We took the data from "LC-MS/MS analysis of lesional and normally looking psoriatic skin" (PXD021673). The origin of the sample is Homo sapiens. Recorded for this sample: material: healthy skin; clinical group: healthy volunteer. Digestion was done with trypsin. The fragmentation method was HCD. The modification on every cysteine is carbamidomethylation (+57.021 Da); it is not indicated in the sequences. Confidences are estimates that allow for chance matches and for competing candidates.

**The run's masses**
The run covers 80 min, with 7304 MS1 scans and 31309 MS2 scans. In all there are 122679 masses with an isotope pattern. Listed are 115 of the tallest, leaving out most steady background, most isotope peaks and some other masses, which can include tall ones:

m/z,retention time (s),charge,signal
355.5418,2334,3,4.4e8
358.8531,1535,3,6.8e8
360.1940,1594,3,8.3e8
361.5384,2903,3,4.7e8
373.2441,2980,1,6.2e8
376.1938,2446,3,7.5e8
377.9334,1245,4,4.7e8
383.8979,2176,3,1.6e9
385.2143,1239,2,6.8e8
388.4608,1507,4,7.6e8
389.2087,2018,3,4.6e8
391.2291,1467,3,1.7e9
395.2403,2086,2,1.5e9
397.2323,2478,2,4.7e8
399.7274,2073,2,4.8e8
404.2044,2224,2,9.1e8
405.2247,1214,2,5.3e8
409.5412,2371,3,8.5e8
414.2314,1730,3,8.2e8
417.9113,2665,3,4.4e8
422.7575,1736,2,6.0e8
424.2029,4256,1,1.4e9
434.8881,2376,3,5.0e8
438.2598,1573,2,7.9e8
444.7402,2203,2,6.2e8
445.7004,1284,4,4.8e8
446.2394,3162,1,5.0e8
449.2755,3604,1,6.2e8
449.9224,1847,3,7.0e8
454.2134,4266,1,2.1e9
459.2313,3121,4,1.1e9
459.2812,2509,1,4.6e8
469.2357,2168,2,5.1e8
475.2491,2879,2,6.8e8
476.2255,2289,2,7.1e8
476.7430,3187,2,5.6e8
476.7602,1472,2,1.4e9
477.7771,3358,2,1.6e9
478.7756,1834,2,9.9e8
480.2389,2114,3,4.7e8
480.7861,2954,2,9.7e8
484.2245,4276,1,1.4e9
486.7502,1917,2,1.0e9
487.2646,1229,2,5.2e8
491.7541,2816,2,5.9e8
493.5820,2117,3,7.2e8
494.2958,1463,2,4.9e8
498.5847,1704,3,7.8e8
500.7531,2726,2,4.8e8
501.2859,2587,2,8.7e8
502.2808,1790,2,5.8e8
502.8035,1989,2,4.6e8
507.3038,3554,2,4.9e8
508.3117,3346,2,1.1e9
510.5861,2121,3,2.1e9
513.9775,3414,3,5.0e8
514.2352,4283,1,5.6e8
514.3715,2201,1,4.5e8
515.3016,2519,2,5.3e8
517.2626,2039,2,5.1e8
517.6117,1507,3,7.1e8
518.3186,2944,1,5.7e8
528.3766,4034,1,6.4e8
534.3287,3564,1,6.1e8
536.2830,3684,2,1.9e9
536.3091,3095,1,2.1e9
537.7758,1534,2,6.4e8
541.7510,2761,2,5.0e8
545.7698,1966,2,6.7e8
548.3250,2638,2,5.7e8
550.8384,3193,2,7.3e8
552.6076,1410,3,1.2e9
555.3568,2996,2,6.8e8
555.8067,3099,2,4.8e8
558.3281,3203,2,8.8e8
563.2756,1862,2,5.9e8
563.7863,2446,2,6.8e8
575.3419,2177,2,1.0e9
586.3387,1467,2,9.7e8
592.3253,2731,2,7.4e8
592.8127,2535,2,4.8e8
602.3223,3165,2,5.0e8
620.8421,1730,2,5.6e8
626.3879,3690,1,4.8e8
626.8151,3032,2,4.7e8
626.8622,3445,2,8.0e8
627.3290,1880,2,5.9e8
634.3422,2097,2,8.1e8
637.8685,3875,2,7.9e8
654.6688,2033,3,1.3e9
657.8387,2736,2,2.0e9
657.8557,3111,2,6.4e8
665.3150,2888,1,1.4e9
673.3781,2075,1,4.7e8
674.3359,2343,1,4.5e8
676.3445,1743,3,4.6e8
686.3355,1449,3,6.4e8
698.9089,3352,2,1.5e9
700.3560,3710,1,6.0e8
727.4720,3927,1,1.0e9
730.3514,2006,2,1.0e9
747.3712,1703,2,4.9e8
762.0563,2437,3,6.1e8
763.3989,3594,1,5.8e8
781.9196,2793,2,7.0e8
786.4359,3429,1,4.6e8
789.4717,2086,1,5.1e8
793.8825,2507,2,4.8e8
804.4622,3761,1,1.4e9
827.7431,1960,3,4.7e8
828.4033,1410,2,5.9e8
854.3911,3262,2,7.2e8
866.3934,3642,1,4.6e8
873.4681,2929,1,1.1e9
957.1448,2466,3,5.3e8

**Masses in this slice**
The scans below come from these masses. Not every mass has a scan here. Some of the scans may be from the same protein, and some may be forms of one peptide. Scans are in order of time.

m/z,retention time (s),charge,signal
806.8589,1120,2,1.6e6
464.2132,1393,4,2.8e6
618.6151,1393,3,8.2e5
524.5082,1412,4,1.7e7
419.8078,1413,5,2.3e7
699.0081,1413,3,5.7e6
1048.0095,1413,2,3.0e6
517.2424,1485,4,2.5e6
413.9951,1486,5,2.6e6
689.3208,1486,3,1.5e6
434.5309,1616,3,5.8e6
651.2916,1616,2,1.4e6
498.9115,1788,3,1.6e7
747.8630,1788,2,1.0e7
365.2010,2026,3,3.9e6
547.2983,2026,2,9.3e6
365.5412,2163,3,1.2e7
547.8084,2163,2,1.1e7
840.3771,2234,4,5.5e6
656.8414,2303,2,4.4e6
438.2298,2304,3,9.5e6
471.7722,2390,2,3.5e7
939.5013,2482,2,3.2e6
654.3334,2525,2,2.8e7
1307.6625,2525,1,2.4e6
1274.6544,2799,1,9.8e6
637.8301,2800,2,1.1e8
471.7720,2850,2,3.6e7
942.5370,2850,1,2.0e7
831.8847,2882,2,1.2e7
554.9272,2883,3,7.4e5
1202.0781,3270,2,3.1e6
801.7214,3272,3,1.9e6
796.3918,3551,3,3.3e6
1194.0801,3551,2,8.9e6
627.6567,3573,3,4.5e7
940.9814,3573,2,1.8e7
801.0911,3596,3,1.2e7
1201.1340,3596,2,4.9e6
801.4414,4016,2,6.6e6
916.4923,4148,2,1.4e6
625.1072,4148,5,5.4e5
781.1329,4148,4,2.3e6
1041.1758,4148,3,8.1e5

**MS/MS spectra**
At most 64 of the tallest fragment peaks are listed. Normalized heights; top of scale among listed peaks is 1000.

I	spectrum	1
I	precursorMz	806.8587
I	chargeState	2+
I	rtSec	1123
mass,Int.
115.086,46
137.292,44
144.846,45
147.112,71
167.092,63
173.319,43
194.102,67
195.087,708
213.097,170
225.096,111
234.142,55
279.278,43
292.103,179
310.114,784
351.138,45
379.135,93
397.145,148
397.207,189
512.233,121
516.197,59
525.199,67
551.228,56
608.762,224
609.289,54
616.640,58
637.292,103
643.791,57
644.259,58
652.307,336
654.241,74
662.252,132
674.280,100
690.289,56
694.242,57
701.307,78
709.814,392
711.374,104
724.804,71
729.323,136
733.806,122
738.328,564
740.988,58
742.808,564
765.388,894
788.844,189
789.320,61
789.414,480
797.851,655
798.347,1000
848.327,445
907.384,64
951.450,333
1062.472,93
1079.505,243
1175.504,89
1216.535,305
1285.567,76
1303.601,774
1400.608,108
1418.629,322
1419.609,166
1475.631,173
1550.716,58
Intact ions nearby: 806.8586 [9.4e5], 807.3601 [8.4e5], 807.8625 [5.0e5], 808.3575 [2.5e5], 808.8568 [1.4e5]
Interpreted peaks: 147.112 = y1 | 234.142 = y2 | 397.207 = y3 | 512.233 = y4 | 765.388 = y6 | 951.450 = y8 | 1079.505 = y9 | 1303.601 = y11 | 652.307 = y11++ | 1418.629 = y12 | 709.814 = y12++ | 738.328 = y13++ | 195.087 = b2 | 310.114 = b3 | 397.145 = b4 | 848.327 = b8 | 608.762 = b11++ | 690.289 = b12++ | 733.806 = b13++ | 643.791 = y11-NH3++ | 1400.608 = y12-H2O | 701.307 = y12-NH3++ | 729.323 = y13-H2O++ | 292.103 = b3-H2O | 379.135 = b4-H2O | 516.197 = b5-H2O | 644.259 = b6-H2O | 351.138 = b7-H2O++ | 724.804 = b13-H2O++ | 167.092 = a2 | 797.851 = prec-H2O++ | 798.347 = prec-NH3++ | 225.096 = int. SH
Top hit: HGN[Deamidated]SHQGEPRDYSK - 99%
Protein: Keratin, type I cytoskeletal 10 (KRT10, P13645) (or a close relative)

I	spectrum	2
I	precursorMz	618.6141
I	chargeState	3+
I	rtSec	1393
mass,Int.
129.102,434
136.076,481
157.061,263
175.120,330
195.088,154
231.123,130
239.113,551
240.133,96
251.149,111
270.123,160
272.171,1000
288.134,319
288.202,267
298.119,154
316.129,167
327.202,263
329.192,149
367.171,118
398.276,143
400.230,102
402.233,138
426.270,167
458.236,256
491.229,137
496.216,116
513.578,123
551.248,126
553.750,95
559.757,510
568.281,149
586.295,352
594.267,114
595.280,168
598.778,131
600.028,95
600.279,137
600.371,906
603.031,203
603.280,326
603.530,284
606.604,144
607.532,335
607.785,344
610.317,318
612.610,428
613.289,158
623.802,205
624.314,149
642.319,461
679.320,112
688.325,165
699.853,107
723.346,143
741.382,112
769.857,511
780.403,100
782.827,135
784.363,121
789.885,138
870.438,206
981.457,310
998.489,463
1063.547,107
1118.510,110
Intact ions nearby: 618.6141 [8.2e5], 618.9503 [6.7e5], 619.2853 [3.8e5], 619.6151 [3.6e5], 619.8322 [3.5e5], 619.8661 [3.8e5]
Interpreted peaks: 175.120 = y1 | 272.171 = y2 | 458.236 = y4 | 586.295 = y5 | 723.346 = y6 | 981.457 = y9 | 491.229 = y9++ | 1118.510 = y10 | 559.757 = y10++ | 623.802 = y11++ | 688.325 = y12++ | 769.857 = y13++ | 513.578 = y13+++ | 316.129 = b2 | 568.281 = y5-H2O | 551.248 = y10-NH3++ | 679.320 = y12-H2O++ | 298.119 = b2-H2O | 782.827 = b13-H2O++ | 288.134 = a2 | 612.610 = prec-H2O+++ | 136.076 = imm(Y)
Top hit: EWYEKHGNSHQGEPR - 99%
Protein: Keratin, type I cytoskeletal 10 (KRT10, P13645) (or a close relative)

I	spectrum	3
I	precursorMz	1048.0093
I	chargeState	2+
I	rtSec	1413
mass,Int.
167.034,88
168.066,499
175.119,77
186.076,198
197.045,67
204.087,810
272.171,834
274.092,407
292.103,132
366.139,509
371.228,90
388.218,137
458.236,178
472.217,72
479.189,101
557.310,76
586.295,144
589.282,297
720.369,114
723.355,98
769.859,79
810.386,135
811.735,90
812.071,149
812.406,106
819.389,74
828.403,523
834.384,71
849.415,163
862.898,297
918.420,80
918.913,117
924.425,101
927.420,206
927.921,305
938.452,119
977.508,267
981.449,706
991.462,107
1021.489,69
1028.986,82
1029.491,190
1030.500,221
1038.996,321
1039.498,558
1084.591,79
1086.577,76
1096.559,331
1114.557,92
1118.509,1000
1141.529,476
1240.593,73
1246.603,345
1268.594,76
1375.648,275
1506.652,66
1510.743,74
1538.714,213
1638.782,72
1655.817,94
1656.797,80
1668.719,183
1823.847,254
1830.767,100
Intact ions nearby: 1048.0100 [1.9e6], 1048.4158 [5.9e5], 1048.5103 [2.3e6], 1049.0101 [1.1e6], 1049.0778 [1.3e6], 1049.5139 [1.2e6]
Compared with scan 2, this peptide measures about 241.18 Da heavier. Recurring here: that scan's y1, y2, y4, y5, y6, y9, y10 and y13++. Moved by the same mass: scan 2's b2 to 557.310 (b4 here).
Interpreted peaks: 175.119 = y1 | 272.171 = y2 | 458.236 = y4 | 586.295 = y5 | 723.355 = y6 | 810.386 = y7 | 924.425 = y8 | 981.449 = y9 | 1118.509 = y10 | 1246.603 = y11 | 1375.648 = y12 | 1538.714 = y13 | 769.859 = y13++ | 862.898 = y14++ | 927.420 = y15++ | 991.462 = y16++ | 371.228 = b3 | 557.310 = b4 | 720.369 = b5 | 849.415 = b6 | 977.508 = b7 | 819.389 = b13++ | 1823.847 = b15 | 918.420 = y15-H2O++ | 918.913 = y15-NH3++ | 1096.559 = b8-H2O | 1038.996 = prec-H2O++ | 1039.498 = prec-NH3++ | 479.189 = int. EWY | 927.921 = y15++ iso1
Top hit: IKEWYEKHGNSHQGEPR - 99%
Protein: Keratin, type I cytoskeletal 10 (KRT10, P13645) (or a close relative)

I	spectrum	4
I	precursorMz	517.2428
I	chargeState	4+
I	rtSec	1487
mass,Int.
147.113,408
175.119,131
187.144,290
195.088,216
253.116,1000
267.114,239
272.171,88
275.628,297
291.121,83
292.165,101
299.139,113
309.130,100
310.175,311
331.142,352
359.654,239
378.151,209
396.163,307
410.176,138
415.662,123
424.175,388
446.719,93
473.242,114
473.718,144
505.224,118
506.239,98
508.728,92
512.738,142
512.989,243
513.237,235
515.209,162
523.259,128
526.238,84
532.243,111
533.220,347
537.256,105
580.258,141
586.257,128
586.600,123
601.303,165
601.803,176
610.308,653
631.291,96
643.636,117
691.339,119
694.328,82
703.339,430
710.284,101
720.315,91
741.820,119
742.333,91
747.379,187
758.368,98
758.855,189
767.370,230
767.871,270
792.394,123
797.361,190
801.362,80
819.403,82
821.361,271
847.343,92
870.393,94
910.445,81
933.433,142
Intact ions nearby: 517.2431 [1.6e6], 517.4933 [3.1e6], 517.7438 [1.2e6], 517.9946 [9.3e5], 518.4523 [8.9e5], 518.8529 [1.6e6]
Interpreted peaks: 147.113 = y1 | 310.175 = y2 | 473.242 = y3 | 610.308 = y9++ | 703.339 = y11++ | 767.370 = y12++ | 643.636 = y16+++ | 195.088 = b2 | 309.130 = b3 | 396.163 = b4 | 533.220 = b5 | 267.114 = b5++ | 331.142 = b6++ | 359.654 = b7++ | 847.343 = b8 | 424.175 = b8++ | 797.361 = b14++ | 292.165 = y2-H2O | 601.303 = y9-H2O++ | 694.328 = y11-H2O++ | 758.368 = y12-H2O++ | 758.855 = y12-NH3++ | 291.121 = b3-H2O | 378.151 = b4-H2O | 515.209 = b5-H2O | 415.662 = b8-NH3++ | 505.224 = a5 | 512.738 = prec-H2O++++ | 512.989 = prec-NH3++++ | 410.176 = int. SHQG | 747.379 = int. PRDYSK | 513.237 = prec-NH3++++ iso1 | 601.803 = y9-H2O++ iso1 | 767.871 = y12++ iso1
Top hit: HGNSHQGEPRDYSKYYK - 99%
Protein: Keratin, type I cytoskeletal 10 (KRT10, P13645) (or a close relative)

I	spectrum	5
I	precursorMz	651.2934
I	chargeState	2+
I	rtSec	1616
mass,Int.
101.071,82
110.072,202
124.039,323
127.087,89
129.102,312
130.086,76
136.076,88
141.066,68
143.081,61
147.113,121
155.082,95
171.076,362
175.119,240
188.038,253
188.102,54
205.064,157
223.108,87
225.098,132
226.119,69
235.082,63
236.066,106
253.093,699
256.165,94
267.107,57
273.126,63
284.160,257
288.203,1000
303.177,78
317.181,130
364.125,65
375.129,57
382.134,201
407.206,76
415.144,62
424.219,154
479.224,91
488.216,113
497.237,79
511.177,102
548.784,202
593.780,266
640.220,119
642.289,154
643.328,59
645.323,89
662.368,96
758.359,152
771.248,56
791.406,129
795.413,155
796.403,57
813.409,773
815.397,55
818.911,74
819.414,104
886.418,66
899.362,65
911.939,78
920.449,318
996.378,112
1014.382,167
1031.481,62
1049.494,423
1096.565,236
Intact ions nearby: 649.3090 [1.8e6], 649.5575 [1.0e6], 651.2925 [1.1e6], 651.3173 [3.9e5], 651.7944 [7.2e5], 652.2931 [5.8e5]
Interpreted peaks: 175.119 = y1 | 288.203 = y2 | 662.368 = y5 | 791.406 = y6 | 920.449 = y7 | 1049.494 = y8 | 593.780 = y9++ | 253.093 = b2 | 382.134 = b3 | 511.177 = b4 | 640.220 = b5 | 899.362 = b7 | 1014.382 = b8 | 1031.481 = y8-H2O | 235.082 = b2-H2O | 236.066 = b2-NH3 | 364.125 = b3-H2O | 996.378 = b8-H2O | 225.098 = a2 | 642.289 = prec-H2O++ | 267.107 = int. HE | 110.072 = imm(H)
Top hit: N[Deamidated]HEEEMKDLR - 99%
Protein: Keratin, type I cytoskeletal 10 (KRT10, P13645) (or a close relative)

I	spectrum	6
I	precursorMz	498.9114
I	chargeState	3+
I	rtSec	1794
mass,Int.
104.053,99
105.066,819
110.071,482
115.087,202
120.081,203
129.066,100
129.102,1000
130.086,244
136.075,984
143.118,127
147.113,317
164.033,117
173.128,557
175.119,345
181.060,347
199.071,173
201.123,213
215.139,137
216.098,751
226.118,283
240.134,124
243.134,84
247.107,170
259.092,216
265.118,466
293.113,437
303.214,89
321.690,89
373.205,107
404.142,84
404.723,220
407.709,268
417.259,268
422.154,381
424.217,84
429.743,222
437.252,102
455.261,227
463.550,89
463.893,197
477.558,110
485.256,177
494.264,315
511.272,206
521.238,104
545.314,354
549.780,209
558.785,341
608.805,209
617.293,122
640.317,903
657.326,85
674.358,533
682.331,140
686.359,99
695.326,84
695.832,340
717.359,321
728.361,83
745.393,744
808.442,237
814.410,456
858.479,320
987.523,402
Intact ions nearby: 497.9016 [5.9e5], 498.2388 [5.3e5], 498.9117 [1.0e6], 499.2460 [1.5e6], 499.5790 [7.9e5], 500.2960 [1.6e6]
Interpreted peaks: 147.113 = y1 | 303.214 = y2 | 417.259 = y3 | 545.314 = y4 | 674.358 = y5 | 745.393 = y6 | 373.205 = y6++ | 858.479 = y7 | 429.743 = y7++ | 987.523 = y8 | 494.264 = y8++ | 558.785 = y9++ | 640.317 = y10++ | 216.098 = b2 | 129.102 = y1-H2O | 130.086 = y1-NH3 | 657.326 = y5-NH3 | 728.361 = y6-NH3 | 485.256 = y8-H2O++ | 549.780 = y9-H2O++ | 695.832 = y11-NH3++ | 199.071 = b2-NH3 | 215.139 = int. Q[Deamidated]L-CO | 243.134 = int. Q[Deamidated]L | 259.092 = int. EQ[Deamidated] | 265.118 = int. YE-CO | 293.113 = int. YE | 404.142 = int. YEQ[Deamidated]-H2O | 422.154 = int. YEQ[Deamidated] | 136.075 = imm(Y)
Top hit: SQYEQ[Deamidated]LAEQNRK - 99%
Protein: Keratin, type I cytoskeletal 10 (KRT10, P13645) (or a close relative)

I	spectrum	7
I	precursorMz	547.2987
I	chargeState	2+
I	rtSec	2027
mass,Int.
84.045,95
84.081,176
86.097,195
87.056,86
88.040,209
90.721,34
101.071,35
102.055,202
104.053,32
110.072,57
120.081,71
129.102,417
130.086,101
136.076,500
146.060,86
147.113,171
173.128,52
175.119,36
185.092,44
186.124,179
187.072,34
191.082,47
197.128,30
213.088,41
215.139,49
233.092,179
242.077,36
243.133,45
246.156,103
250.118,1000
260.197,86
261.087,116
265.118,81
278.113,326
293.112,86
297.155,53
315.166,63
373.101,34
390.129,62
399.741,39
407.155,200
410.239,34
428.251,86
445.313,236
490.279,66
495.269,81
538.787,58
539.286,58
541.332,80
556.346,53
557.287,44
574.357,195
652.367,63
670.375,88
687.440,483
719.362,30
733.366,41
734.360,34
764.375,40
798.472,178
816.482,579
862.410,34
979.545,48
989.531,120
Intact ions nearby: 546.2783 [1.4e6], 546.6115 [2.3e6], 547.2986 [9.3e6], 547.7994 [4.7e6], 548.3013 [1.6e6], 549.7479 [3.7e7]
Interpreted peaks: 147.113 = y1 | 260.197 = y2 | 445.313 = y4 | 574.357 = y5 | 687.440 = y6 | 816.482 = y7 | 979.545 = y8 | 490.279 = y8++ | 278.113 = b2 | 407.155 = b3 | 129.102 = y1-H2O | 130.086 = y1-NH3 | 556.346 = y5-H2O | 798.472 = y7-H2O | 399.741 = y7-H2O++ | 261.087 = b2-NH3 | 390.129 = b3-NH3 | 87.056 = a1 | 250.118 = a2 | 538.787 = prec-NH3++ | 186.124 = int. GK | 187.072 = int. EG | 215.139 = int. EL-CO | 243.133 = int. EL | 265.118 = int. YE-CO | 293.112 = int. YE | 297.155 = int. EGK-H2O | 315.166 = int. EGK | 428.251 = int. LEGK | 84.045 = imm(E-H2O) | 84.081 = imm(K-NH3) | 86.097 = imm(L/I) | 102.055 = imm(E) | 136.076 = imm(Y) | 539.286 = prec-NH3++ iso1
Top hit: NYELEGKIK - 99%
Protein: Keratin, type I cytoskeletal 10 (KRT10, P13645) (or a close relative)

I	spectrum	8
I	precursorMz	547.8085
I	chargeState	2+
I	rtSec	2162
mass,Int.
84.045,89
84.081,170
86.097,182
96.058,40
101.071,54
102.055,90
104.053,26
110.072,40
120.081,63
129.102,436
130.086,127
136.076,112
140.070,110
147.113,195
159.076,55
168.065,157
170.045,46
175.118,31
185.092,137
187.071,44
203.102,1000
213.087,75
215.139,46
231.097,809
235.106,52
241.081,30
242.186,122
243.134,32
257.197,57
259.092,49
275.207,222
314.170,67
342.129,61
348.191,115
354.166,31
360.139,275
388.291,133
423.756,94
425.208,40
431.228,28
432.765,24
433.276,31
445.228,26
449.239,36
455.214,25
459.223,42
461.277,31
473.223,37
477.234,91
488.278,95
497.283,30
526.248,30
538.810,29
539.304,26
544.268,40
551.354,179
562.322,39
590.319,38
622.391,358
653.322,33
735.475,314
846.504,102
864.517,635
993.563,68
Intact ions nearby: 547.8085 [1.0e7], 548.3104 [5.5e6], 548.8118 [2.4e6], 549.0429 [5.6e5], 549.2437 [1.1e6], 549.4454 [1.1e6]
Interpreted peaks: 147.113 = y1 | 275.207 = y2 | 388.291 = y3 | 551.354 = y4 | 622.391 = y5 | 735.475 = y6 | 864.517 = y7 | 432.765 = y7++ | 993.563 = y8 | 497.283 = y8++ | 231.097 = b2 | 360.139 = b3 | 473.223 = b4 | 129.102 = y1-H2O | 130.086 = y1-NH3 | 257.197 = y2-H2O | 846.504 = y7-H2O | 423.756 = y7-H2O++ | 488.278 = y8-H2O++ | 213.087 = b2-H2O | 342.129 = b3-H2O | 455.214 = b4-H2O | 526.248 = b5-H2O | 203.102 = a2 | 445.228 = a4 | 215.139 = int. EL-CO | 235.106 = int. AY | 241.081 = int. EE-H2O | 242.186 = int. LK | 243.134 = int. EL | 259.092 = int. EE | 314.170 = int. ELA | 348.191 = int. LAY | 461.277 = int. LAYL | 477.234 = int. ELAY | 84.045 = imm(E-H2O) | 84.081 = imm(K-NH3) | 86.097 = imm(L/I) | 102.055 = imm(E) | 136.076 = imm(Y)
Top hit: TEELAYLKK - 99%
Protein: Keratin, type I cytoskeletal 10 (KRT10, P13645) (or a close relative)

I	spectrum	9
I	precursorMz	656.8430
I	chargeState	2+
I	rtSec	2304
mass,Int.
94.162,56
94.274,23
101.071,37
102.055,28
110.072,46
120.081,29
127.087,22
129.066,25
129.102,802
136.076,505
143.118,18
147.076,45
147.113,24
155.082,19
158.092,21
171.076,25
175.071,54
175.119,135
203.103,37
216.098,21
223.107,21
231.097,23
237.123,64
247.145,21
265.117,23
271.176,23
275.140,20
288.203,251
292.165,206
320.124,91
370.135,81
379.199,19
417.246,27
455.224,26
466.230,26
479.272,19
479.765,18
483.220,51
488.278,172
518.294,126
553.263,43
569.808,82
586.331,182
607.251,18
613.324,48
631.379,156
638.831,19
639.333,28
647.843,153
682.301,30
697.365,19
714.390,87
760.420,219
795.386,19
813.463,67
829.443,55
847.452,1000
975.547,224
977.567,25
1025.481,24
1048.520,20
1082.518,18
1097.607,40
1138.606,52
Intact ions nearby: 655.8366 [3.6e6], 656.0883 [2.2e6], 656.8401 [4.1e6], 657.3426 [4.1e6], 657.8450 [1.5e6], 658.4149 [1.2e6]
Interpreted peaks: 175.119 = y1 | 288.203 = y2 | 417.246 = y3 | 518.294 = y4 | 631.379 = y5 | 760.420 = y6 | 847.452 = y7 | 975.547 = y8 | 488.278 = y8++ | 1138.606 = y9 | 569.808 = y9++ | 613.324 = y10++ | 175.071 = b2 | 466.230 = b4 | 553.263 = b5 | 682.301 = b6 | 795.386 = b7 | 1025.481 = b9 | 158.092 = y1-NH3 | 271.176 = y2-NH3 | 829.443 = y7-H2O | 479.272 = y8-H2O++ | 479.765 = y8-NH3++ | 320.124 = b3-H2O | 147.076 = a2 | 647.843 = prec-H2O++ | 203.103 = int. TE-CO | 231.097 = int. TE | 292.165 = int. YK | 379.199 = int. SYK | 102.055 = imm(E) | 136.076 = imm(Y)
Top hit: SSYKSEITELR - 99%
Protein: Keratin, type I cytoskeletal 10 (KRT10, P13645) (or a close relative)

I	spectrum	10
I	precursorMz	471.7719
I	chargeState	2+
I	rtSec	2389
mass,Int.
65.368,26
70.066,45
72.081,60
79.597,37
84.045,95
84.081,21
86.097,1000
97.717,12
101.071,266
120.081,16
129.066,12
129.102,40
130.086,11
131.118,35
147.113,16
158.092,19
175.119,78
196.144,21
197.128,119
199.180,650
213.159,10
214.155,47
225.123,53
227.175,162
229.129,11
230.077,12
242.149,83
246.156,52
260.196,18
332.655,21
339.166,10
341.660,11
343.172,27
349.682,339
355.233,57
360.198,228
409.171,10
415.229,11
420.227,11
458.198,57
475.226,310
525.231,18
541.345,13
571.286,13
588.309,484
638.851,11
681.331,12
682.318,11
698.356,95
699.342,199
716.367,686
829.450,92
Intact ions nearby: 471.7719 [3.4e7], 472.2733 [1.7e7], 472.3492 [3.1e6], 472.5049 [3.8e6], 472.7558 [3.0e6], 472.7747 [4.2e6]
Interpreted peaks: 175.119 = y1 | 246.156 = y2 | 360.198 = y3 | 475.226 = y4 | 588.309 = y5 | 716.367 = y6 | 829.450 = y7 | 415.229 = y7++ | 227.175 = b2 | 355.233 = b3 | 158.092 = y1-NH3 | 229.129 = y2-NH3 | 343.172 = y3-NH3 | 458.198 = y4-NH3 | 571.286 = y5-NH3 | 698.356 = y6-H2O | 699.342 = y6-NH3 | 349.682 = y6-H2O++ | 199.180 = a2 | 214.155 = int. LQ-CO | 230.077 = int. DN | 242.149 = int. LQ | 84.045 = imm(Q-NH3) | 86.097 = imm(L/I) | 101.071 = imm(Q)
Top hit: ILQIDNAR - 50%; else LLQIDNAR - 50%
Protein: Keratin, type I cytoskeletal 10 (KRT10, P13645) (or a close relative)

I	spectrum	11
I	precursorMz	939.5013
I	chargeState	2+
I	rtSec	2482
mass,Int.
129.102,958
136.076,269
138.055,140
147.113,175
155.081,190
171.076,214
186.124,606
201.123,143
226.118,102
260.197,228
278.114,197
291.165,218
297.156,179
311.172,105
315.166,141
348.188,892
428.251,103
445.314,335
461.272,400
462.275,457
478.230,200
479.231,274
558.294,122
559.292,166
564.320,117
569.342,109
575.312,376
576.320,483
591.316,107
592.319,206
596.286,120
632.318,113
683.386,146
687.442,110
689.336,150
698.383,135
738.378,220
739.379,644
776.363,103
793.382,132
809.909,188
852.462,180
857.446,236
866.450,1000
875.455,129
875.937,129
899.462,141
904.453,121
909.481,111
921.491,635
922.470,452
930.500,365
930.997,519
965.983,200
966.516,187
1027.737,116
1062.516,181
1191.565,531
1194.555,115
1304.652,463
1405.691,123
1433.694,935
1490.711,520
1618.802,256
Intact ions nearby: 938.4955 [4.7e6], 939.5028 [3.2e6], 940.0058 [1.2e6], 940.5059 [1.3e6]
Compared with scan 7, this peptide measures about 784.41 Da heavier. The peaks in common include that scan's y1, y2, y4 and y6. Moved by the same mass: scan 7's b2 to 1062.516 (b9 here), b3 to 1191.565 (b10 here).
Interpreted peaks: 147.113 = y1 | 260.197 = y2 | 445.314 = y4 | 687.442 = y6 | 569.342 = b5 | 698.383 = b6 | 899.462 = b8 | 1062.516 = b9 | 1191.565 = b10 | 596.286 = b10++ | 1304.652 = b11 | 1433.694 = b12 | 1490.711 = b13 | 1618.802 = b14 | 809.909 = b14++ | 866.450 = b15++ | 129.102 = y1-H2O | 857.446 = b15-H2O++ | 1405.691 = a12 | 930.500 = prec-H2O++ | 930.997 = prec-NH3++ | 297.156 = int. EGK-H2O | 315.166 = int. EGK | 428.251 = int. LEGK | 136.076 = imm(Y)
Top hit: VRALEESNYELEGKIK - 99%
Protein: Keratin, type I cytoskeletal 10 (KRT10, P13645) (or a close relative)

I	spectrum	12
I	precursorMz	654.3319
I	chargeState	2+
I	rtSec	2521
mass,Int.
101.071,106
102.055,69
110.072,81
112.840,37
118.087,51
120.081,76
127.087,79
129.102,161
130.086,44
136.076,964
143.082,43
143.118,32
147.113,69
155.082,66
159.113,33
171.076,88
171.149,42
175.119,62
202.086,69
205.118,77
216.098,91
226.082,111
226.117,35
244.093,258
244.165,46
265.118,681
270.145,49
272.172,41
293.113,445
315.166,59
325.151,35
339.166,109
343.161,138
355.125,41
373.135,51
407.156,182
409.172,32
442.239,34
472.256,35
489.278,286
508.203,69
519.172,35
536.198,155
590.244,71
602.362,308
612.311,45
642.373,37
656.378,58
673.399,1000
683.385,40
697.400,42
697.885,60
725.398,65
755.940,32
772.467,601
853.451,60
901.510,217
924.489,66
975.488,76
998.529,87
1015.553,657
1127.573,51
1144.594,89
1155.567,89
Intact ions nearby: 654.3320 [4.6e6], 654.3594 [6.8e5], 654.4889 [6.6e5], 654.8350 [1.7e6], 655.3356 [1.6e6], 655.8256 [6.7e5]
Interpreted peaks: 118.087 = y1 | 205.118 = y2 | 489.278 = y4 | 602.362 = y5 | 673.399 = y6 | 772.467 = y7 | 901.510 = y8 | 1015.553 = y9 | 1144.594 = y10 | 293.113 = b2 | 407.156 = b3 | 536.198 = b4 | 975.488 = b8 | 315.166 = y3-H2O | 472.256 = y4-NH3 | 656.378 = y6-NH3 | 998.529 = y9-NH3 | 1127.573 = y10-NH3 | 519.172 = b4-NH3 | 265.118 = a2 | 508.203 = a4 | 216.098 = int. QS | 226.082 = int. EN-H2O | 244.093 = int. EN | 325.151 = int. NEV-H2O | 343.161 = int. NEV | 355.125 = int. ENE-H2O | 373.135 = int. ENE | 101.071 = imm(Q) | 102.055 = imm(E) | 136.076 = imm(Y)
Top hit: YENEVALRQSV - 99%
Protein: Keratin, type I cytoskeletal 10 (KRT10, P13645) (or a close relative)

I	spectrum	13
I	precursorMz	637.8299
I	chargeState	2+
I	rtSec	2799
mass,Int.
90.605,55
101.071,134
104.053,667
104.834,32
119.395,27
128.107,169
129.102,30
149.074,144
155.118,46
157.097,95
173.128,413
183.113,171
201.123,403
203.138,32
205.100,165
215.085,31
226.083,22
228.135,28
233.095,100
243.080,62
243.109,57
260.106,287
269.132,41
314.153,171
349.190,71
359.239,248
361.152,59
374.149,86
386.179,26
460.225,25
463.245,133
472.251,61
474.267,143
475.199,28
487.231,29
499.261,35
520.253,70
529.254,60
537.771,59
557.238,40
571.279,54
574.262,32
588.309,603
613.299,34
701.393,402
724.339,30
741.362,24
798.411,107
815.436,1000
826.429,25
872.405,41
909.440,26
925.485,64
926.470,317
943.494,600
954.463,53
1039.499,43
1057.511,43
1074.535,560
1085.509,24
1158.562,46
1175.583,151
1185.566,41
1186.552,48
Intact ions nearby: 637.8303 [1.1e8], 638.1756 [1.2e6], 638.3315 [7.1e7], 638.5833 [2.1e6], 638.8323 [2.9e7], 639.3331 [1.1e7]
Interpreted peaks: 203.138 = y2 | 359.239 = y3 | 474.267 = y4 | 588.309 = y5 | 701.393 = y6 | 815.436 = y7 | 943.494 = y8 | 472.251 = y8++ | 1074.535 = y9 | 537.771 = y9++ | 1175.583 = y10 | 201.123 = b2 | 460.225 = b4 | 574.262 = b5 | 571.279 = y5-NH3 | 798.411 = y7-NH3 | 925.485 = y8-H2O | 926.470 = y8-NH3 | 463.245 = y8-H2O++ | 1057.511 = y9-NH3 | 529.254 = y9-NH3++ | 1158.562 = y10-NH3 | 183.113 = b2-H2O | 314.153 = b3-H2O | 557.238 = b5-NH3 | 173.128 = a2 | 205.100 = int. TM-CO | 215.085 = int. TM-H2O | 228.135 = int. NL | 233.095 = int. TM | 243.109 = int. QN | 260.106 = int. MQ | 361.152 = int. TMQ | 374.149 = int. MQN | 386.179 = int. NDR | 475.199 = int. TMQN | 487.231 = int. MQNL | 499.261 = int. LNDR | 101.071 = imm(Q) | 104.053 = imm(M)
Top hit: VTMQNLNDRLA - 99%
Protein: Keratin, type I cytoskeletal 10 (KRT10, P13645) (or a close relative)

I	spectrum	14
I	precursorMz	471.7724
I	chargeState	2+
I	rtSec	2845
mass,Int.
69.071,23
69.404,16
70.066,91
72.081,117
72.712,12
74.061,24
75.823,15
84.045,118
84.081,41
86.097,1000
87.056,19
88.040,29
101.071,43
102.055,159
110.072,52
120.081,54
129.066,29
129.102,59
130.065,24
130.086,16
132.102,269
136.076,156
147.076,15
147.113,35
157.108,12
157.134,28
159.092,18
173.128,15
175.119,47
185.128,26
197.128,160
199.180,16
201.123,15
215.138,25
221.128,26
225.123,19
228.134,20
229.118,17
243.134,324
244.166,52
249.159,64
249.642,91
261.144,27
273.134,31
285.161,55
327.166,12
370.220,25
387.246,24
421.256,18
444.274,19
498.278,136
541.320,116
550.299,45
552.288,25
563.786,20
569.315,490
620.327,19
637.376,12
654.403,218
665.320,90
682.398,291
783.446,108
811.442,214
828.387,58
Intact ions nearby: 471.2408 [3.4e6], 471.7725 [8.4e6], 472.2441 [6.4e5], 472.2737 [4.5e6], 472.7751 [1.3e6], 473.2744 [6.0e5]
Interpreted peaks: 132.102 = y1 | 261.144 = y2 | 370.220 = b3 | 498.278 = b4 | 249.642 = b4++ | 569.315 = b5 | 285.161 = b5++ | 682.398 = b6 | 811.442 = b7 | 243.134 = y2-H2O | 552.288 = b5-NH3 | 541.320 = a5 | 654.403 = a6 | 783.446 = a7 | 157.134 = int. AL-CO | 185.128 = int. AL | 228.134 = int. VQ | 72.081 = imm(V) | 84.045 = imm(E-H2O) | 86.097 = imm(L/I) | 87.056 = imm(N) | 101.071 = imm(Q) | 102.055 = imm(E)
Top hit: RNVQALEI - 95%
Protein: Keratin, type I cytoskeletal 10 (KRT10, P13645) (or a close relative)

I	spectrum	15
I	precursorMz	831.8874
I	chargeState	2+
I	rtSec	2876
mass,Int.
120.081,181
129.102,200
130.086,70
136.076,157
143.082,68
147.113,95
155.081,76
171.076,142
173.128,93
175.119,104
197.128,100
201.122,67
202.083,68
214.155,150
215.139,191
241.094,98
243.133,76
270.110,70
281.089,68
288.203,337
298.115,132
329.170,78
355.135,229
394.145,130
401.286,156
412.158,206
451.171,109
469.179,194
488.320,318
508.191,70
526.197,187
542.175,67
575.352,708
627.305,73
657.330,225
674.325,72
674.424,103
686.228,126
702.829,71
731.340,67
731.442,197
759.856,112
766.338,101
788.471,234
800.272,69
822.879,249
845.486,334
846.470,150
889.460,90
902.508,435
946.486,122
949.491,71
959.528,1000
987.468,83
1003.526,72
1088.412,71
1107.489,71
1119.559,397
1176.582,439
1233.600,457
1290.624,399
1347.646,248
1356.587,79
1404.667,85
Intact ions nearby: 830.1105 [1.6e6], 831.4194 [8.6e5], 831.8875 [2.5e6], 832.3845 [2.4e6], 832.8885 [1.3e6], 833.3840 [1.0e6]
Interpreted peaks: 288.203 = y2 | 401.286 = y3 | 488.320 = y4 | 575.352 = y5 | 674.424 = y6 | 731.442 = y7 | 845.486 = y9 | 902.508 = y10 | 959.528 = y11 | 1119.559 = y12 | 1176.582 = y13 | 1233.600 = y14 | 1290.624 = y15 | 1347.646 = y16 | 674.325 = y16++ | 1404.667 = y17 | 759.856 = y19++ | 202.083 = b3 | 1088.412 = b16 | 766.338 = b20++ | 241.094 = b4-H2O | 298.115 = b5-H2O | 355.135 = b6-H2O | 412.158 = b7-H2O | 469.179 = b8-H2O | 526.197 = b9-H2O | 686.228 = b10-H2O | 800.272 = b12-H2O | 822.879 = prec-H2O++ | 173.128 = int. SL-CO | 201.122 = int. SL
Top hit: SGGGGGGGGCGGGGGVSSLRI - 99%
Protein: Keratin, type I cytoskeletal 10 (KRT10, P13645) (or a close relative)

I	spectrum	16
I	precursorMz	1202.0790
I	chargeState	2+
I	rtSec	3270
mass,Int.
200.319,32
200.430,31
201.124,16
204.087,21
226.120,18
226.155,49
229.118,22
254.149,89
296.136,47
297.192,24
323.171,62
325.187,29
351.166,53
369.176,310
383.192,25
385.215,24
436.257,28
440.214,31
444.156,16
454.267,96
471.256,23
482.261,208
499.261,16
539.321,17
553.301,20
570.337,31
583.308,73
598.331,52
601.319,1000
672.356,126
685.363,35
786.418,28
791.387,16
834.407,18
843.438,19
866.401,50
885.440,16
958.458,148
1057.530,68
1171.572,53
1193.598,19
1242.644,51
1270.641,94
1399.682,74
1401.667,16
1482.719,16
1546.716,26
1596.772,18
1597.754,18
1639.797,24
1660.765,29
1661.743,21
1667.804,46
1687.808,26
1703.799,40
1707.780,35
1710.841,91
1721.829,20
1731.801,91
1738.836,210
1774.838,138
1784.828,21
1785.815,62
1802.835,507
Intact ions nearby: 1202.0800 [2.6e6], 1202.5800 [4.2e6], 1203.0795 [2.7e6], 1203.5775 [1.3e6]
Interpreted peaks: 601.319 = y6 | 672.356 = y7 | 229.118 = b2 | 385.215 = b3 | 499.261 = b4 | 598.331 = b5 | 685.363 = b6 | 786.418 = b7 | 843.438 = b8 | 958.458 = b9 | 1057.530 = b10 | 1171.572 = b11 | 1270.641 = b12 | 1399.682 = b13 | 1546.716 = b14 | 1660.765 = b15 | 1731.801 = b16 | 866.401 = b16++ | 1802.835 = b17 | 583.308 = y6-H2O | 1482.719 = b14-CH4SO | 1596.772 = b15-CH4SO | 1667.804 = b16-CH4SO | 1738.836 = b17-CH4SO | 1784.828 = b17-H2O | 1785.815 = b17-NH3 | 201.124 = a2 | 570.337 = a5 | 1242.644 = a12 | 1703.799 = a16 | 1774.838 = a17 | 226.120 = int. APG | 254.149 = int. PGV | 325.187 = int. APGV | 369.176 = int. PGVD | 482.261 = int. PGVDL
Top hit: DLRNVSTGDVNVEM[Oxidation]NAAPGVDLT - 99%
Protein: Keratin, type I cytoskeletal 10 (KRT10, P13645) (or a close relative)

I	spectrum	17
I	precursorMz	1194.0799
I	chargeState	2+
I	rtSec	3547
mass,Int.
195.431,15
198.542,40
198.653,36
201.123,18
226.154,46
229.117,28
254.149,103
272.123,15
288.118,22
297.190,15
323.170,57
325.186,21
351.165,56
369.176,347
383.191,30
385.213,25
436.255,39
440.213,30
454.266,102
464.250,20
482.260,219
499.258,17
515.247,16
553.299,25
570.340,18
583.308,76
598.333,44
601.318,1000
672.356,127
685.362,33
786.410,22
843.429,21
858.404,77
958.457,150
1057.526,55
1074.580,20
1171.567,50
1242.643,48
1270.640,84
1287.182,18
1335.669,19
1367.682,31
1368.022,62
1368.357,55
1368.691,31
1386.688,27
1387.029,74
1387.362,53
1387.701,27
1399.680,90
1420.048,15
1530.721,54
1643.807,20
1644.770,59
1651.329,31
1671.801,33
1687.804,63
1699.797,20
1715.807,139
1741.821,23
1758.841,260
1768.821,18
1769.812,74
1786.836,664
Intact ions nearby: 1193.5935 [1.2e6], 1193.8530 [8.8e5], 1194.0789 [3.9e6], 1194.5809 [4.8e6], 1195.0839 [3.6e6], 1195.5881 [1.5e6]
Compared with scan 16, this peptide measures about 16.00 Da lighter. The peaks in common include that scan's b8, b9, b10, b11, b12, b13, y6 and y7. Moved by the same mass, divided by the ion's charge: that scan's b14 to 1530.721, b15 to 1644.770, b16 to 1715.807, b16++ to 858.404, b17 to 1786.836.
Interpreted peaks: 601.318 = y6 | 672.356 = y7 | 229.117 = b2 | 499.258 = b4 | 598.333 = b5 | 685.362 = b6 | 786.410 = b7 | 843.429 = b8 | 958.457 = b9 | 1057.526 = b10 | 1171.567 = b11 | 1270.640 = b12 | 1399.680 = b13 | 1530.721 = b14 | 1644.770 = b15 | 1715.807 = b16 | 858.404 = b16++ | 1786.836 = b17 | 583.308 = y6-H2O | 1768.821 = b17-H2O | 1769.812 = b17-NH3 | 201.123 = a2 | 1242.643 = a12 | 1687.804 = a16 | 1758.841 = a17 | 254.149 = int. PGV | 272.123 = int. GDV | 325.186 = int. APGV | 369.176 = int. PGVD | 482.260 = int. PGVDL
Top hit: DLRNVSTGDVNVEMNAAPGVDLT - 99%
Protein: Keratin, type I cytoskeletal 10 (KRT10, P13645) (or a close relative)

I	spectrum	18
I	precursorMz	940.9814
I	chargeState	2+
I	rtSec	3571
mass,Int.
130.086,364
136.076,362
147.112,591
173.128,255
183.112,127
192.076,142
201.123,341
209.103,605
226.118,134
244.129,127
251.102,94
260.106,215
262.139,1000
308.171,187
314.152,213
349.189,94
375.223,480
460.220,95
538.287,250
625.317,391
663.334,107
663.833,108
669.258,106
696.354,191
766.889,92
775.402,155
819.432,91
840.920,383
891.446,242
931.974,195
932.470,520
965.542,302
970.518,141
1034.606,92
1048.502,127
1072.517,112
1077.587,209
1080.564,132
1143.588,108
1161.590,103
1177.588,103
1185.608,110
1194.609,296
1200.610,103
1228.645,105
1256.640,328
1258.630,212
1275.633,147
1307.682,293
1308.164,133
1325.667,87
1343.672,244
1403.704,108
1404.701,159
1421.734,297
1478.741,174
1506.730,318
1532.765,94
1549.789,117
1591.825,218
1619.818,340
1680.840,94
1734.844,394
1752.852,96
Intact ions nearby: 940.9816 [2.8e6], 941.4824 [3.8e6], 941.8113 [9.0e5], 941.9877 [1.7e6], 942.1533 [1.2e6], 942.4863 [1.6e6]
Compared with scan 13, the neutral mass is about 606.30 Da heavier. Recurring here: that scan's b2 and b4. Moved by the same mass: that scan's y3 to 965.542 (y8 here), y4 to 1080.564 (y9 here), y5 to 1194.609 (y10 here), y6 to 1307.682 (y11 here), y7 to 1421.734 (y12 here).
Interpreted peaks: 147.112 = y1 | 262.139 = y2 | 375.223 = y3 | 538.287 = y4 | 625.317 = y5 | 696.354 = y6 | 965.542 = y8 | 1080.564 = y9 | 1194.609 = y10 | 1307.682 = y11 | 1421.734 = y12 | 1549.789 = y13 | 775.402 = y13++ | 1680.840 = y14 | 840.920 = y14++ | 891.446 = y15++ | 201.123 = b2 | 460.220 = b4 | 1072.517 = b9 | 1185.608 = b10 | 1256.640 = b11 | 1343.672 = b12 | 1506.730 = b13 | 1619.818 = b14 | 1734.844 = b15 | 130.086 = y1-NH3 | 244.129 = y2-H2O | 1177.588 = y10-NH3 | 1404.701 = y12-NH3 | 1532.765 = y13-NH3 | 766.889 = y13-NH3++ | 183.112 = b2-H2O | 314.152 = b3-H2O | 1325.667 = b12-H2O | 663.334 = b12-H2O++ | 173.128 = a2 | 1228.645 = a11 | 1478.741 = a13 | 1591.825 = a14 | 931.974 = prec-H2O++ | 932.470 = prec-NH3++ | 251.102 = int. SY | 260.106 = int. MQ | 136.076 = imm(Y) | 663.833 = b12-H2O++ iso1
Top hit: VTMQNLNDRLASYLDK - 99%
Protein: Keratin, type I cytoskeletal 10 (KRT10, P13645) (or a close relative)

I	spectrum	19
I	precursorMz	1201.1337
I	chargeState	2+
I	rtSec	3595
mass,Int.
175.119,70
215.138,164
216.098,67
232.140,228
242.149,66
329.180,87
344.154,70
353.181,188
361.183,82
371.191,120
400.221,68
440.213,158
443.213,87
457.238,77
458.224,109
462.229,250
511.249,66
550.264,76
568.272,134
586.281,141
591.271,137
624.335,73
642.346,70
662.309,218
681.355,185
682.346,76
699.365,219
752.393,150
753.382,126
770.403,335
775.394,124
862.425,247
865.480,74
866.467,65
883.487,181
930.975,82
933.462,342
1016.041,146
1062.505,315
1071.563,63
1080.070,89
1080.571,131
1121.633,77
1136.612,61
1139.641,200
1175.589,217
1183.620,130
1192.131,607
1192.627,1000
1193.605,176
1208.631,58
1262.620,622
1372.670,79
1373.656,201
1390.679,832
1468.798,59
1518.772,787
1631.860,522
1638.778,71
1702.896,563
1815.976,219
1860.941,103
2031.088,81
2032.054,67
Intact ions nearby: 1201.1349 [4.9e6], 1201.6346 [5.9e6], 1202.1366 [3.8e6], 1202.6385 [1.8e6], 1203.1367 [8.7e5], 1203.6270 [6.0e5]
Interpreted peaks: 175.119 = y1 | 232.140 = y2 | 361.183 = y3 | 462.229 = y4 | 591.271 = y5 | 662.309 = y6 | 775.394 = y7 | 862.425 = y8 | 933.462 = y9 | 1062.505 = y10 | 1175.589 = y11 | 1262.620 = y12 | 1390.679 = y13 | 1518.772 = y14 | 1631.860 = y15 | 1702.896 = y16 | 1815.976 = y17 | 1016.041 = y19++ | 1080.070 = y20++ | 1136.612 = y21++ | 371.191 = b3 | 458.224 = b4 | 586.281 = b5 | 699.365 = b6 | 770.403 = b7 | 883.487 = b8 | 1139.641 = b10 | 1468.798 = b13 | 344.154 = y3-NH3 | 1372.670 = y13-H2O | 1373.656 = y13-NH3 | 1071.563 = y20-NH3++ | 353.181 = b3-H2O | 440.213 = b4-H2O | 568.272 = b5-H2O | 681.355 = b6-H2O | 682.346 = b6-NH3 | 752.393 = b7-H2O | 753.382 = b7-NH3 | 865.480 = b8-H2O | 866.467 = b8-NH3 | 1121.633 = b10-H2O | 215.138 = a2 | 1192.131 = prec-H2O++ | 1192.627 = prec-NH3++ | 216.098 = int. QS | 242.149 = int. LQ | 329.180 = int. LQS | 400.221 = int. SQLA | 457.238 = int. LQSQ | 1080.571 = y20++ iso1
Top hit: ELQSQLALKQSLEASLAETEGR - 99%
Protein: Keratin, type I cytoskeletal 10 (KRT10, P13645) (or a close relative)

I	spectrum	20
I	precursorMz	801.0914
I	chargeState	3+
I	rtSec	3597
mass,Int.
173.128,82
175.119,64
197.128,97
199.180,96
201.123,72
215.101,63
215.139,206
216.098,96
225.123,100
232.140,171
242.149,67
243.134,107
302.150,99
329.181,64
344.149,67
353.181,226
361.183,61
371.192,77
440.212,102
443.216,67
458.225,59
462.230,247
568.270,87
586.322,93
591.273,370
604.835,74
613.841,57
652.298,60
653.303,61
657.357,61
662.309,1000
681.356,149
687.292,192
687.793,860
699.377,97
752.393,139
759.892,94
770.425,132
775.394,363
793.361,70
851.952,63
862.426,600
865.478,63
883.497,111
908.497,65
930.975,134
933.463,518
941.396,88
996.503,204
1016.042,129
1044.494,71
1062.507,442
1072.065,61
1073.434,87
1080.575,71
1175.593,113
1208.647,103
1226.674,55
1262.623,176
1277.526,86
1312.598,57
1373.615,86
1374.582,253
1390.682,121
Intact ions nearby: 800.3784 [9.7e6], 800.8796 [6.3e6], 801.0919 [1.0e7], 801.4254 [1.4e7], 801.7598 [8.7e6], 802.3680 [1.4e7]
The same neutral mass as scan 19, in a different charge state and at about the same time. The peaks in common include scan 19's y7, y8, y9, y10, y11, y12, y13 and y19++.
Interpreted peaks: 175.119 = y1 | 232.140 = y2 | 361.183 = y3 | 462.230 = y4 | 591.273 = y5 | 662.309 = y6 | 775.394 = y7 | 862.426 = y8 | 933.463 = y9 | 1062.507 = y10 | 1175.593 = y11 | 1262.623 = y12 | 1390.682 = y13 | 759.892 = y14++ | 851.952 = y16++ | 908.497 = y17++ | 1016.042 = y19++ | 243.134 = b2 | 371.192 = b3 | 458.225 = b4 | 1226.674 = b11 | 613.841 = b11++ | 770.425 = b14++ | 1044.494 = y10-H2O | 225.123 = b2-H2O | 353.181 = b3-H2O | 440.212 = b4-H2O | 568.270 = b5-H2O | 681.356 = b6-H2O | 752.393 = b7-H2O | 865.478 = b8-H2O | 604.835 = b11-H2O++ | 215.139 = a2 | 173.128 = int. SL-CO | 201.123 = int. SL | 216.098 = int. QS | 242.149 = int. LQ | 329.181 = int. LQS
Top hit: ELQSQLALKQSLEASLAETEGR - 99%
Protein: Keratin, type I cytoskeletal 10 (KRT10, P13645) (or a close relative)

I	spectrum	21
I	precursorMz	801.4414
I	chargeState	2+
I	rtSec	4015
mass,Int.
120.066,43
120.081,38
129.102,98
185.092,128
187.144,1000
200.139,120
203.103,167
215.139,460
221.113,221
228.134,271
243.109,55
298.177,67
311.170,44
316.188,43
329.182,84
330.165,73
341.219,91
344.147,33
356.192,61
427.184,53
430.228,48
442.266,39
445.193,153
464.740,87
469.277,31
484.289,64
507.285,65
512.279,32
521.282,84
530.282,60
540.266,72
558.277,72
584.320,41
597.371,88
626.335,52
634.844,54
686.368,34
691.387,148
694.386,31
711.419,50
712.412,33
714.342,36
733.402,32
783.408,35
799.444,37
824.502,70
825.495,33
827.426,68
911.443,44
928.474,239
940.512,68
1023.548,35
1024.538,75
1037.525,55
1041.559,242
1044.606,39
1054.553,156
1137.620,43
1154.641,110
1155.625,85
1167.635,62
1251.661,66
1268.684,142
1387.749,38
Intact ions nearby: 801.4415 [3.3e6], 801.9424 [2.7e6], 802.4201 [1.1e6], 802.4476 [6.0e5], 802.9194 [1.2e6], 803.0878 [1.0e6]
Interpreted peaks: 120.066 = y1 | 221.113 = y2 | 1044.606 = y9 | 1387.749 = y12 | 215.139 = b2 | 330.165 = b3 | 445.193 = b4 | 558.277 = b5 | 686.368 = b6 | 928.474 = b8 | 464.740 = b8++ | 1041.559 = b9 | 521.282 = b9++ | 1154.641 = b10 | 1268.684 = b11 | 634.844 = b11++ | 691.387 = b12++ | 203.103 = y2-H2O | 316.188 = y3-H2O | 430.228 = y4-H2O | 427.184 = b4-H2O | 540.266 = b5-H2O | 911.443 = b8-NH3 | 1023.548 = b9-H2O | 1024.538 = b9-NH3 | 512.279 = b9-H2O++ | 1137.620 = b10-NH3 | 1251.661 = b11-NH3 | 626.335 = b11-NH3++ | 733.402 = b13-NH3++ | 187.144 = a2 | 530.282 = a5 | 200.139 = int. LN-CO | 228.134 = int. LN | 243.109 = int. NQ | 311.170 = int. NLT-H2O | 329.182 = int. NLT | 341.219 = int. ILN | 344.147 = int. IDD | 356.192 = int. NQI | 442.266 = int. LNLT | 469.277 = int. NQIL | 484.289 = int. LKNQ
Top hit: TIDDLKNQILNLTT - 99%
Protein: Keratin, type I cytoskeletal 10 (KRT10, P13645) (or a close relative)

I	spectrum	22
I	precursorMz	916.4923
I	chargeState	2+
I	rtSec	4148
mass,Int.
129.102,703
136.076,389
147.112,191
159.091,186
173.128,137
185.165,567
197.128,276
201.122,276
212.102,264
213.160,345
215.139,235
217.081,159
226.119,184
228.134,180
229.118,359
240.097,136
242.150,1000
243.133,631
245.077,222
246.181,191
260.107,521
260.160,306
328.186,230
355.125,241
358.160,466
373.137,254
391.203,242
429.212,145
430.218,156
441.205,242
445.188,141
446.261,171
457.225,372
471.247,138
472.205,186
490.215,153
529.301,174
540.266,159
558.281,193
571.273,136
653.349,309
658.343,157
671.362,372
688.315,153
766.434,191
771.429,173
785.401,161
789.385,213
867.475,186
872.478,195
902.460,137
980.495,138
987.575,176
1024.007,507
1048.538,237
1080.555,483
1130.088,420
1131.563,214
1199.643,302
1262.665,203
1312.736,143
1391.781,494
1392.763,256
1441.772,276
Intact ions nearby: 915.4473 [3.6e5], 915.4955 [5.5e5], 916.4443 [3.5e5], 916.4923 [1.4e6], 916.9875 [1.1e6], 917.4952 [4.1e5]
Interpreted peaks: 260.160 = y2 | 391.203 = y3 | 1048.538 = y9 | 1262.665 = y11 | 213.160 = b2 | 328.186 = b3 | 457.225 = b4 | 671.362 = b6 | 1199.643 = b11 | 1312.736 = b12 | 1441.772 = b13 | 242.150 = y2-H2O | 243.133 = y2-NH3 | 653.349 = b6-H2O | 766.434 = b7-H2O | 867.475 = b8-H2O | 185.165 = a2 | 358.160 = int. LDE | 471.247 = int. LDEL
Top hit: VLDELTLTKADLEMQI - 99%
Protein: Keratin, type I cytoskeletal 10 (KRT10, P13645) (or a close relative)

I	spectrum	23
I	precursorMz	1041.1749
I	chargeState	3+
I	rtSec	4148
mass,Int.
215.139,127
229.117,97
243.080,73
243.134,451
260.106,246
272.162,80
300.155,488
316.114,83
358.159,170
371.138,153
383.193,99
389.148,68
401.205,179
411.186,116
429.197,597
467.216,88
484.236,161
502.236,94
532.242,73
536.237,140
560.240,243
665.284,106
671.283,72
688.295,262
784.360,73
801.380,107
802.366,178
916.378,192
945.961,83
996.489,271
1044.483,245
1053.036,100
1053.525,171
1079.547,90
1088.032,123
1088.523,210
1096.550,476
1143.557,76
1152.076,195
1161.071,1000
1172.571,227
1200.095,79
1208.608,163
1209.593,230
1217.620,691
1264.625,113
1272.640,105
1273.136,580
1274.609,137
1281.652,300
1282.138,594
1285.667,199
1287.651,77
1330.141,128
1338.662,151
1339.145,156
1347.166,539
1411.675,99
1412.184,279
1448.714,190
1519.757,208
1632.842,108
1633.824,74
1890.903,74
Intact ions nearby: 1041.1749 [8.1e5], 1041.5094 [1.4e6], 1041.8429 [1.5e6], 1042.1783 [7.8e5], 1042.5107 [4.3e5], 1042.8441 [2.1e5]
Interpreted peaks: 536.237 = y4 | 665.284 = y5 | 916.378 = y7 | 1044.483 = y8 | 1172.571 = y9 | 1285.667 = y10 | 1448.714 = y11 | 1519.757 = y12 | 1632.842 = y13 | 1890.903 = y15 | 945.961 = y15++ | 996.489 = y16++ | 1053.036 = y17++ | 1096.550 = y18++ | 1161.071 = y19++ | 1217.620 = y20++ | 1281.652 = y21++ | 1347.166 = y22++ | 1411.675 = y23++ | 300.155 = b3 | 429.197 = b4 | 560.240 = b5 | 688.295 = b6 | 801.380 = b7 | 260.106 = y4-NH3++ | 1088.032 = y18-NH3++ | 1208.608 = y20-H2O++ | 1272.640 = y21-H2O++ | 1273.136 = y21-NH3++ | 1338.662 = y22-NH3++ | 411.186 = b4-H2O | 671.283 = b6-NH3 | 784.360 = b7-NH3 | 1152.076 = b20-NH3++ | 272.162 = a3 | 401.205 = a4 | 532.242 = a5 | 215.139 = int. LT | 229.117 = int. DL | 243.134 = int. LE | 358.159 = int. DLE | 371.138 = int. EMQ-H2O | 389.148 = int. EMQ | 502.236 = int. LEMQ | 1412.184 = y23++ iso1
Top hit: ADLEMQIESLTEELAYLKKNHEEEMK - 99%
Protein: Keratin, type I cytoskeletal 10 (KRT10, P13645) (or a close relative)

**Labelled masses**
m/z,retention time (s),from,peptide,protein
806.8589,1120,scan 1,HGN[Deamidated]SHQGEPRDYSK,KRT10 (or a close relative)
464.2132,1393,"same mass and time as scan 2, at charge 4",EWYEKHGNSHQGEPR,KRT10 (or a close relative)
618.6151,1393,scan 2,EWYEKHGNSHQGEPR,KRT10 (or a close relative)
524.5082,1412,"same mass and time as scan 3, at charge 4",IKEWYEKHGNSHQGEPR,KRT10 (or a close relative)
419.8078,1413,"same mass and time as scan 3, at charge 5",IKEWYEKHGNSHQGEPR,KRT10 (or a close relative)
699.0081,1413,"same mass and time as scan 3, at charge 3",IKEWYEKHGNSHQGEPR,KRT10 (or a close relative)
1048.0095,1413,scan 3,IKEWYEKHGNSHQGEPR,KRT10 (or a close relative)
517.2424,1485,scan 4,HGNSHQGEPRDYSKYYK,KRT10 (or a close relative)
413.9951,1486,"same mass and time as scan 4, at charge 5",HGNSHQGEPRDYSKYYK,KRT10 (or a close relative)
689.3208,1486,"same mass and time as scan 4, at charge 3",HGNSHQGEPRDYSKYYK,KRT10 (or a close relative)
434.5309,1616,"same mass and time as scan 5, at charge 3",N[Deamidated]HEEEMKDLR,KRT10 (or a close relative)
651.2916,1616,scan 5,N[Deamidated]HEEEMKDLR,KRT10 (or a close relative)
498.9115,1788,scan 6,SQYEQ[Deamidated]LAEQNRK,KRT10 (or a close relative)
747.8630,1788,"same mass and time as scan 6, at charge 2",SQYEQ[Deamidated]LAEQNRK,KRT10 (or a close relative)
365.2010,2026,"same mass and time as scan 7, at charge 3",NYELEGKIK,KRT10 (or a close relative)
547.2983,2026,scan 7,NYELEGKIK,KRT10 (or a close relative)
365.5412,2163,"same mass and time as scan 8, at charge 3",TEELAYLKK,KRT10 (or a close relative)
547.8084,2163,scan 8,TEELAYLKK,KRT10 (or a close relative)
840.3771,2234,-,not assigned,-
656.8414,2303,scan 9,SSYKSEITELR,KRT10 (or a close relative)
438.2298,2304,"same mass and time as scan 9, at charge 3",SSYKSEITELR,KRT10 (or a close relative)
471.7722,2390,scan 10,ILQIDNAR (I or L uncertain),KRT10 (or a close relative)
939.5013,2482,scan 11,VRALEESNYELEGKIK,KRT10 (or a close relative)
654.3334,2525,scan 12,YENEVALRQSV,KRT10 (or a close relative)
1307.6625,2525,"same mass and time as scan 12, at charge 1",YENEVALRQSV,KRT10 (or a close relative)
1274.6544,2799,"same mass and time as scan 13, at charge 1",VTMQNLNDRLA,KRT10 (or a close relative)
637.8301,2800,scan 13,VTMQNLNDRLA,KRT10 (or a close relative)
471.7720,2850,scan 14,RNVQALEI,KRT10 (or a close relative)
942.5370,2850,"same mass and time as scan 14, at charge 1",RNVQALEI,KRT10 (or a close relative)
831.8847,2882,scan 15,SGGGGGGGGCGGGGGVSSLRI,KRT10 (or a close relative)
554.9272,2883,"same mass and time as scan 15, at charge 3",SGGGGGGGGCGGGGGVSSLRI,KRT10 (or a close relative)
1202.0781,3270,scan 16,DLRNVSTGDVNVEM[Oxidation]NAAPGVDLT,KRT10 (or a close relative)
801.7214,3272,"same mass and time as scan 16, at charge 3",DLRNVSTGDVNVEM[Oxidation]NAAPGVDLT,KRT10 (or a close relative)
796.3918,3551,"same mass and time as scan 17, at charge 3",DLRNVSTGDVNVEMNAAPGVDLT,KRT10 (or a close relative)
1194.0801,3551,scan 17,DLRNVSTGDVNVEMNAAPGVDLT,KRT10 (or a close relative)
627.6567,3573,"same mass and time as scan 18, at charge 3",VTMQNLNDRLASYLDK,KRT10 (or a close relative)
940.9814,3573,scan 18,VTMQNLNDRLASYLDK,KRT10 (or a close relative)
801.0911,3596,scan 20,ELQSQLALKQSLEASLAETEGR,KRT10 (or a close relative)
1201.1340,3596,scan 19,ELQSQLALKQSLEASLAETEGR,KRT10 (or a close relative)
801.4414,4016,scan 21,TIDDLKNQILNLTT,KRT10 (or a close relative)
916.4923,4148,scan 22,VLDELTLTKADLEMQI,KRT10 (or a close relative)
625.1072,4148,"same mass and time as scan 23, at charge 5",ADLEMQIESLTEELAYLKKNHEEEMK,KRT10 (or a close relative)
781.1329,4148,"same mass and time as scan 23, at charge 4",ADLEMQIESLTEELAYLKKNHEEEMK,KRT10 (or a close relative)
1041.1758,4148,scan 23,ADLEMQIESLTEELAYLKKNHEEEMK,KRT10 (or a close relative)

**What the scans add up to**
- Scans 1, 2, 3, 4, 5, 6, 7, 8, 9, 10, 11, 12, 13, 14, 15, 16, 17, 18, 19, 20, 21, 22 and 23: 21 peptides of Keratin, type I cytoskeletal 10 (KRT10, P13645). These scans cover residues 16-36, 148-215, 221-228, 238-248, 258-315, 323-334 and 359-399 of its 584 residues. 3 of the peptides could also come from a close relative.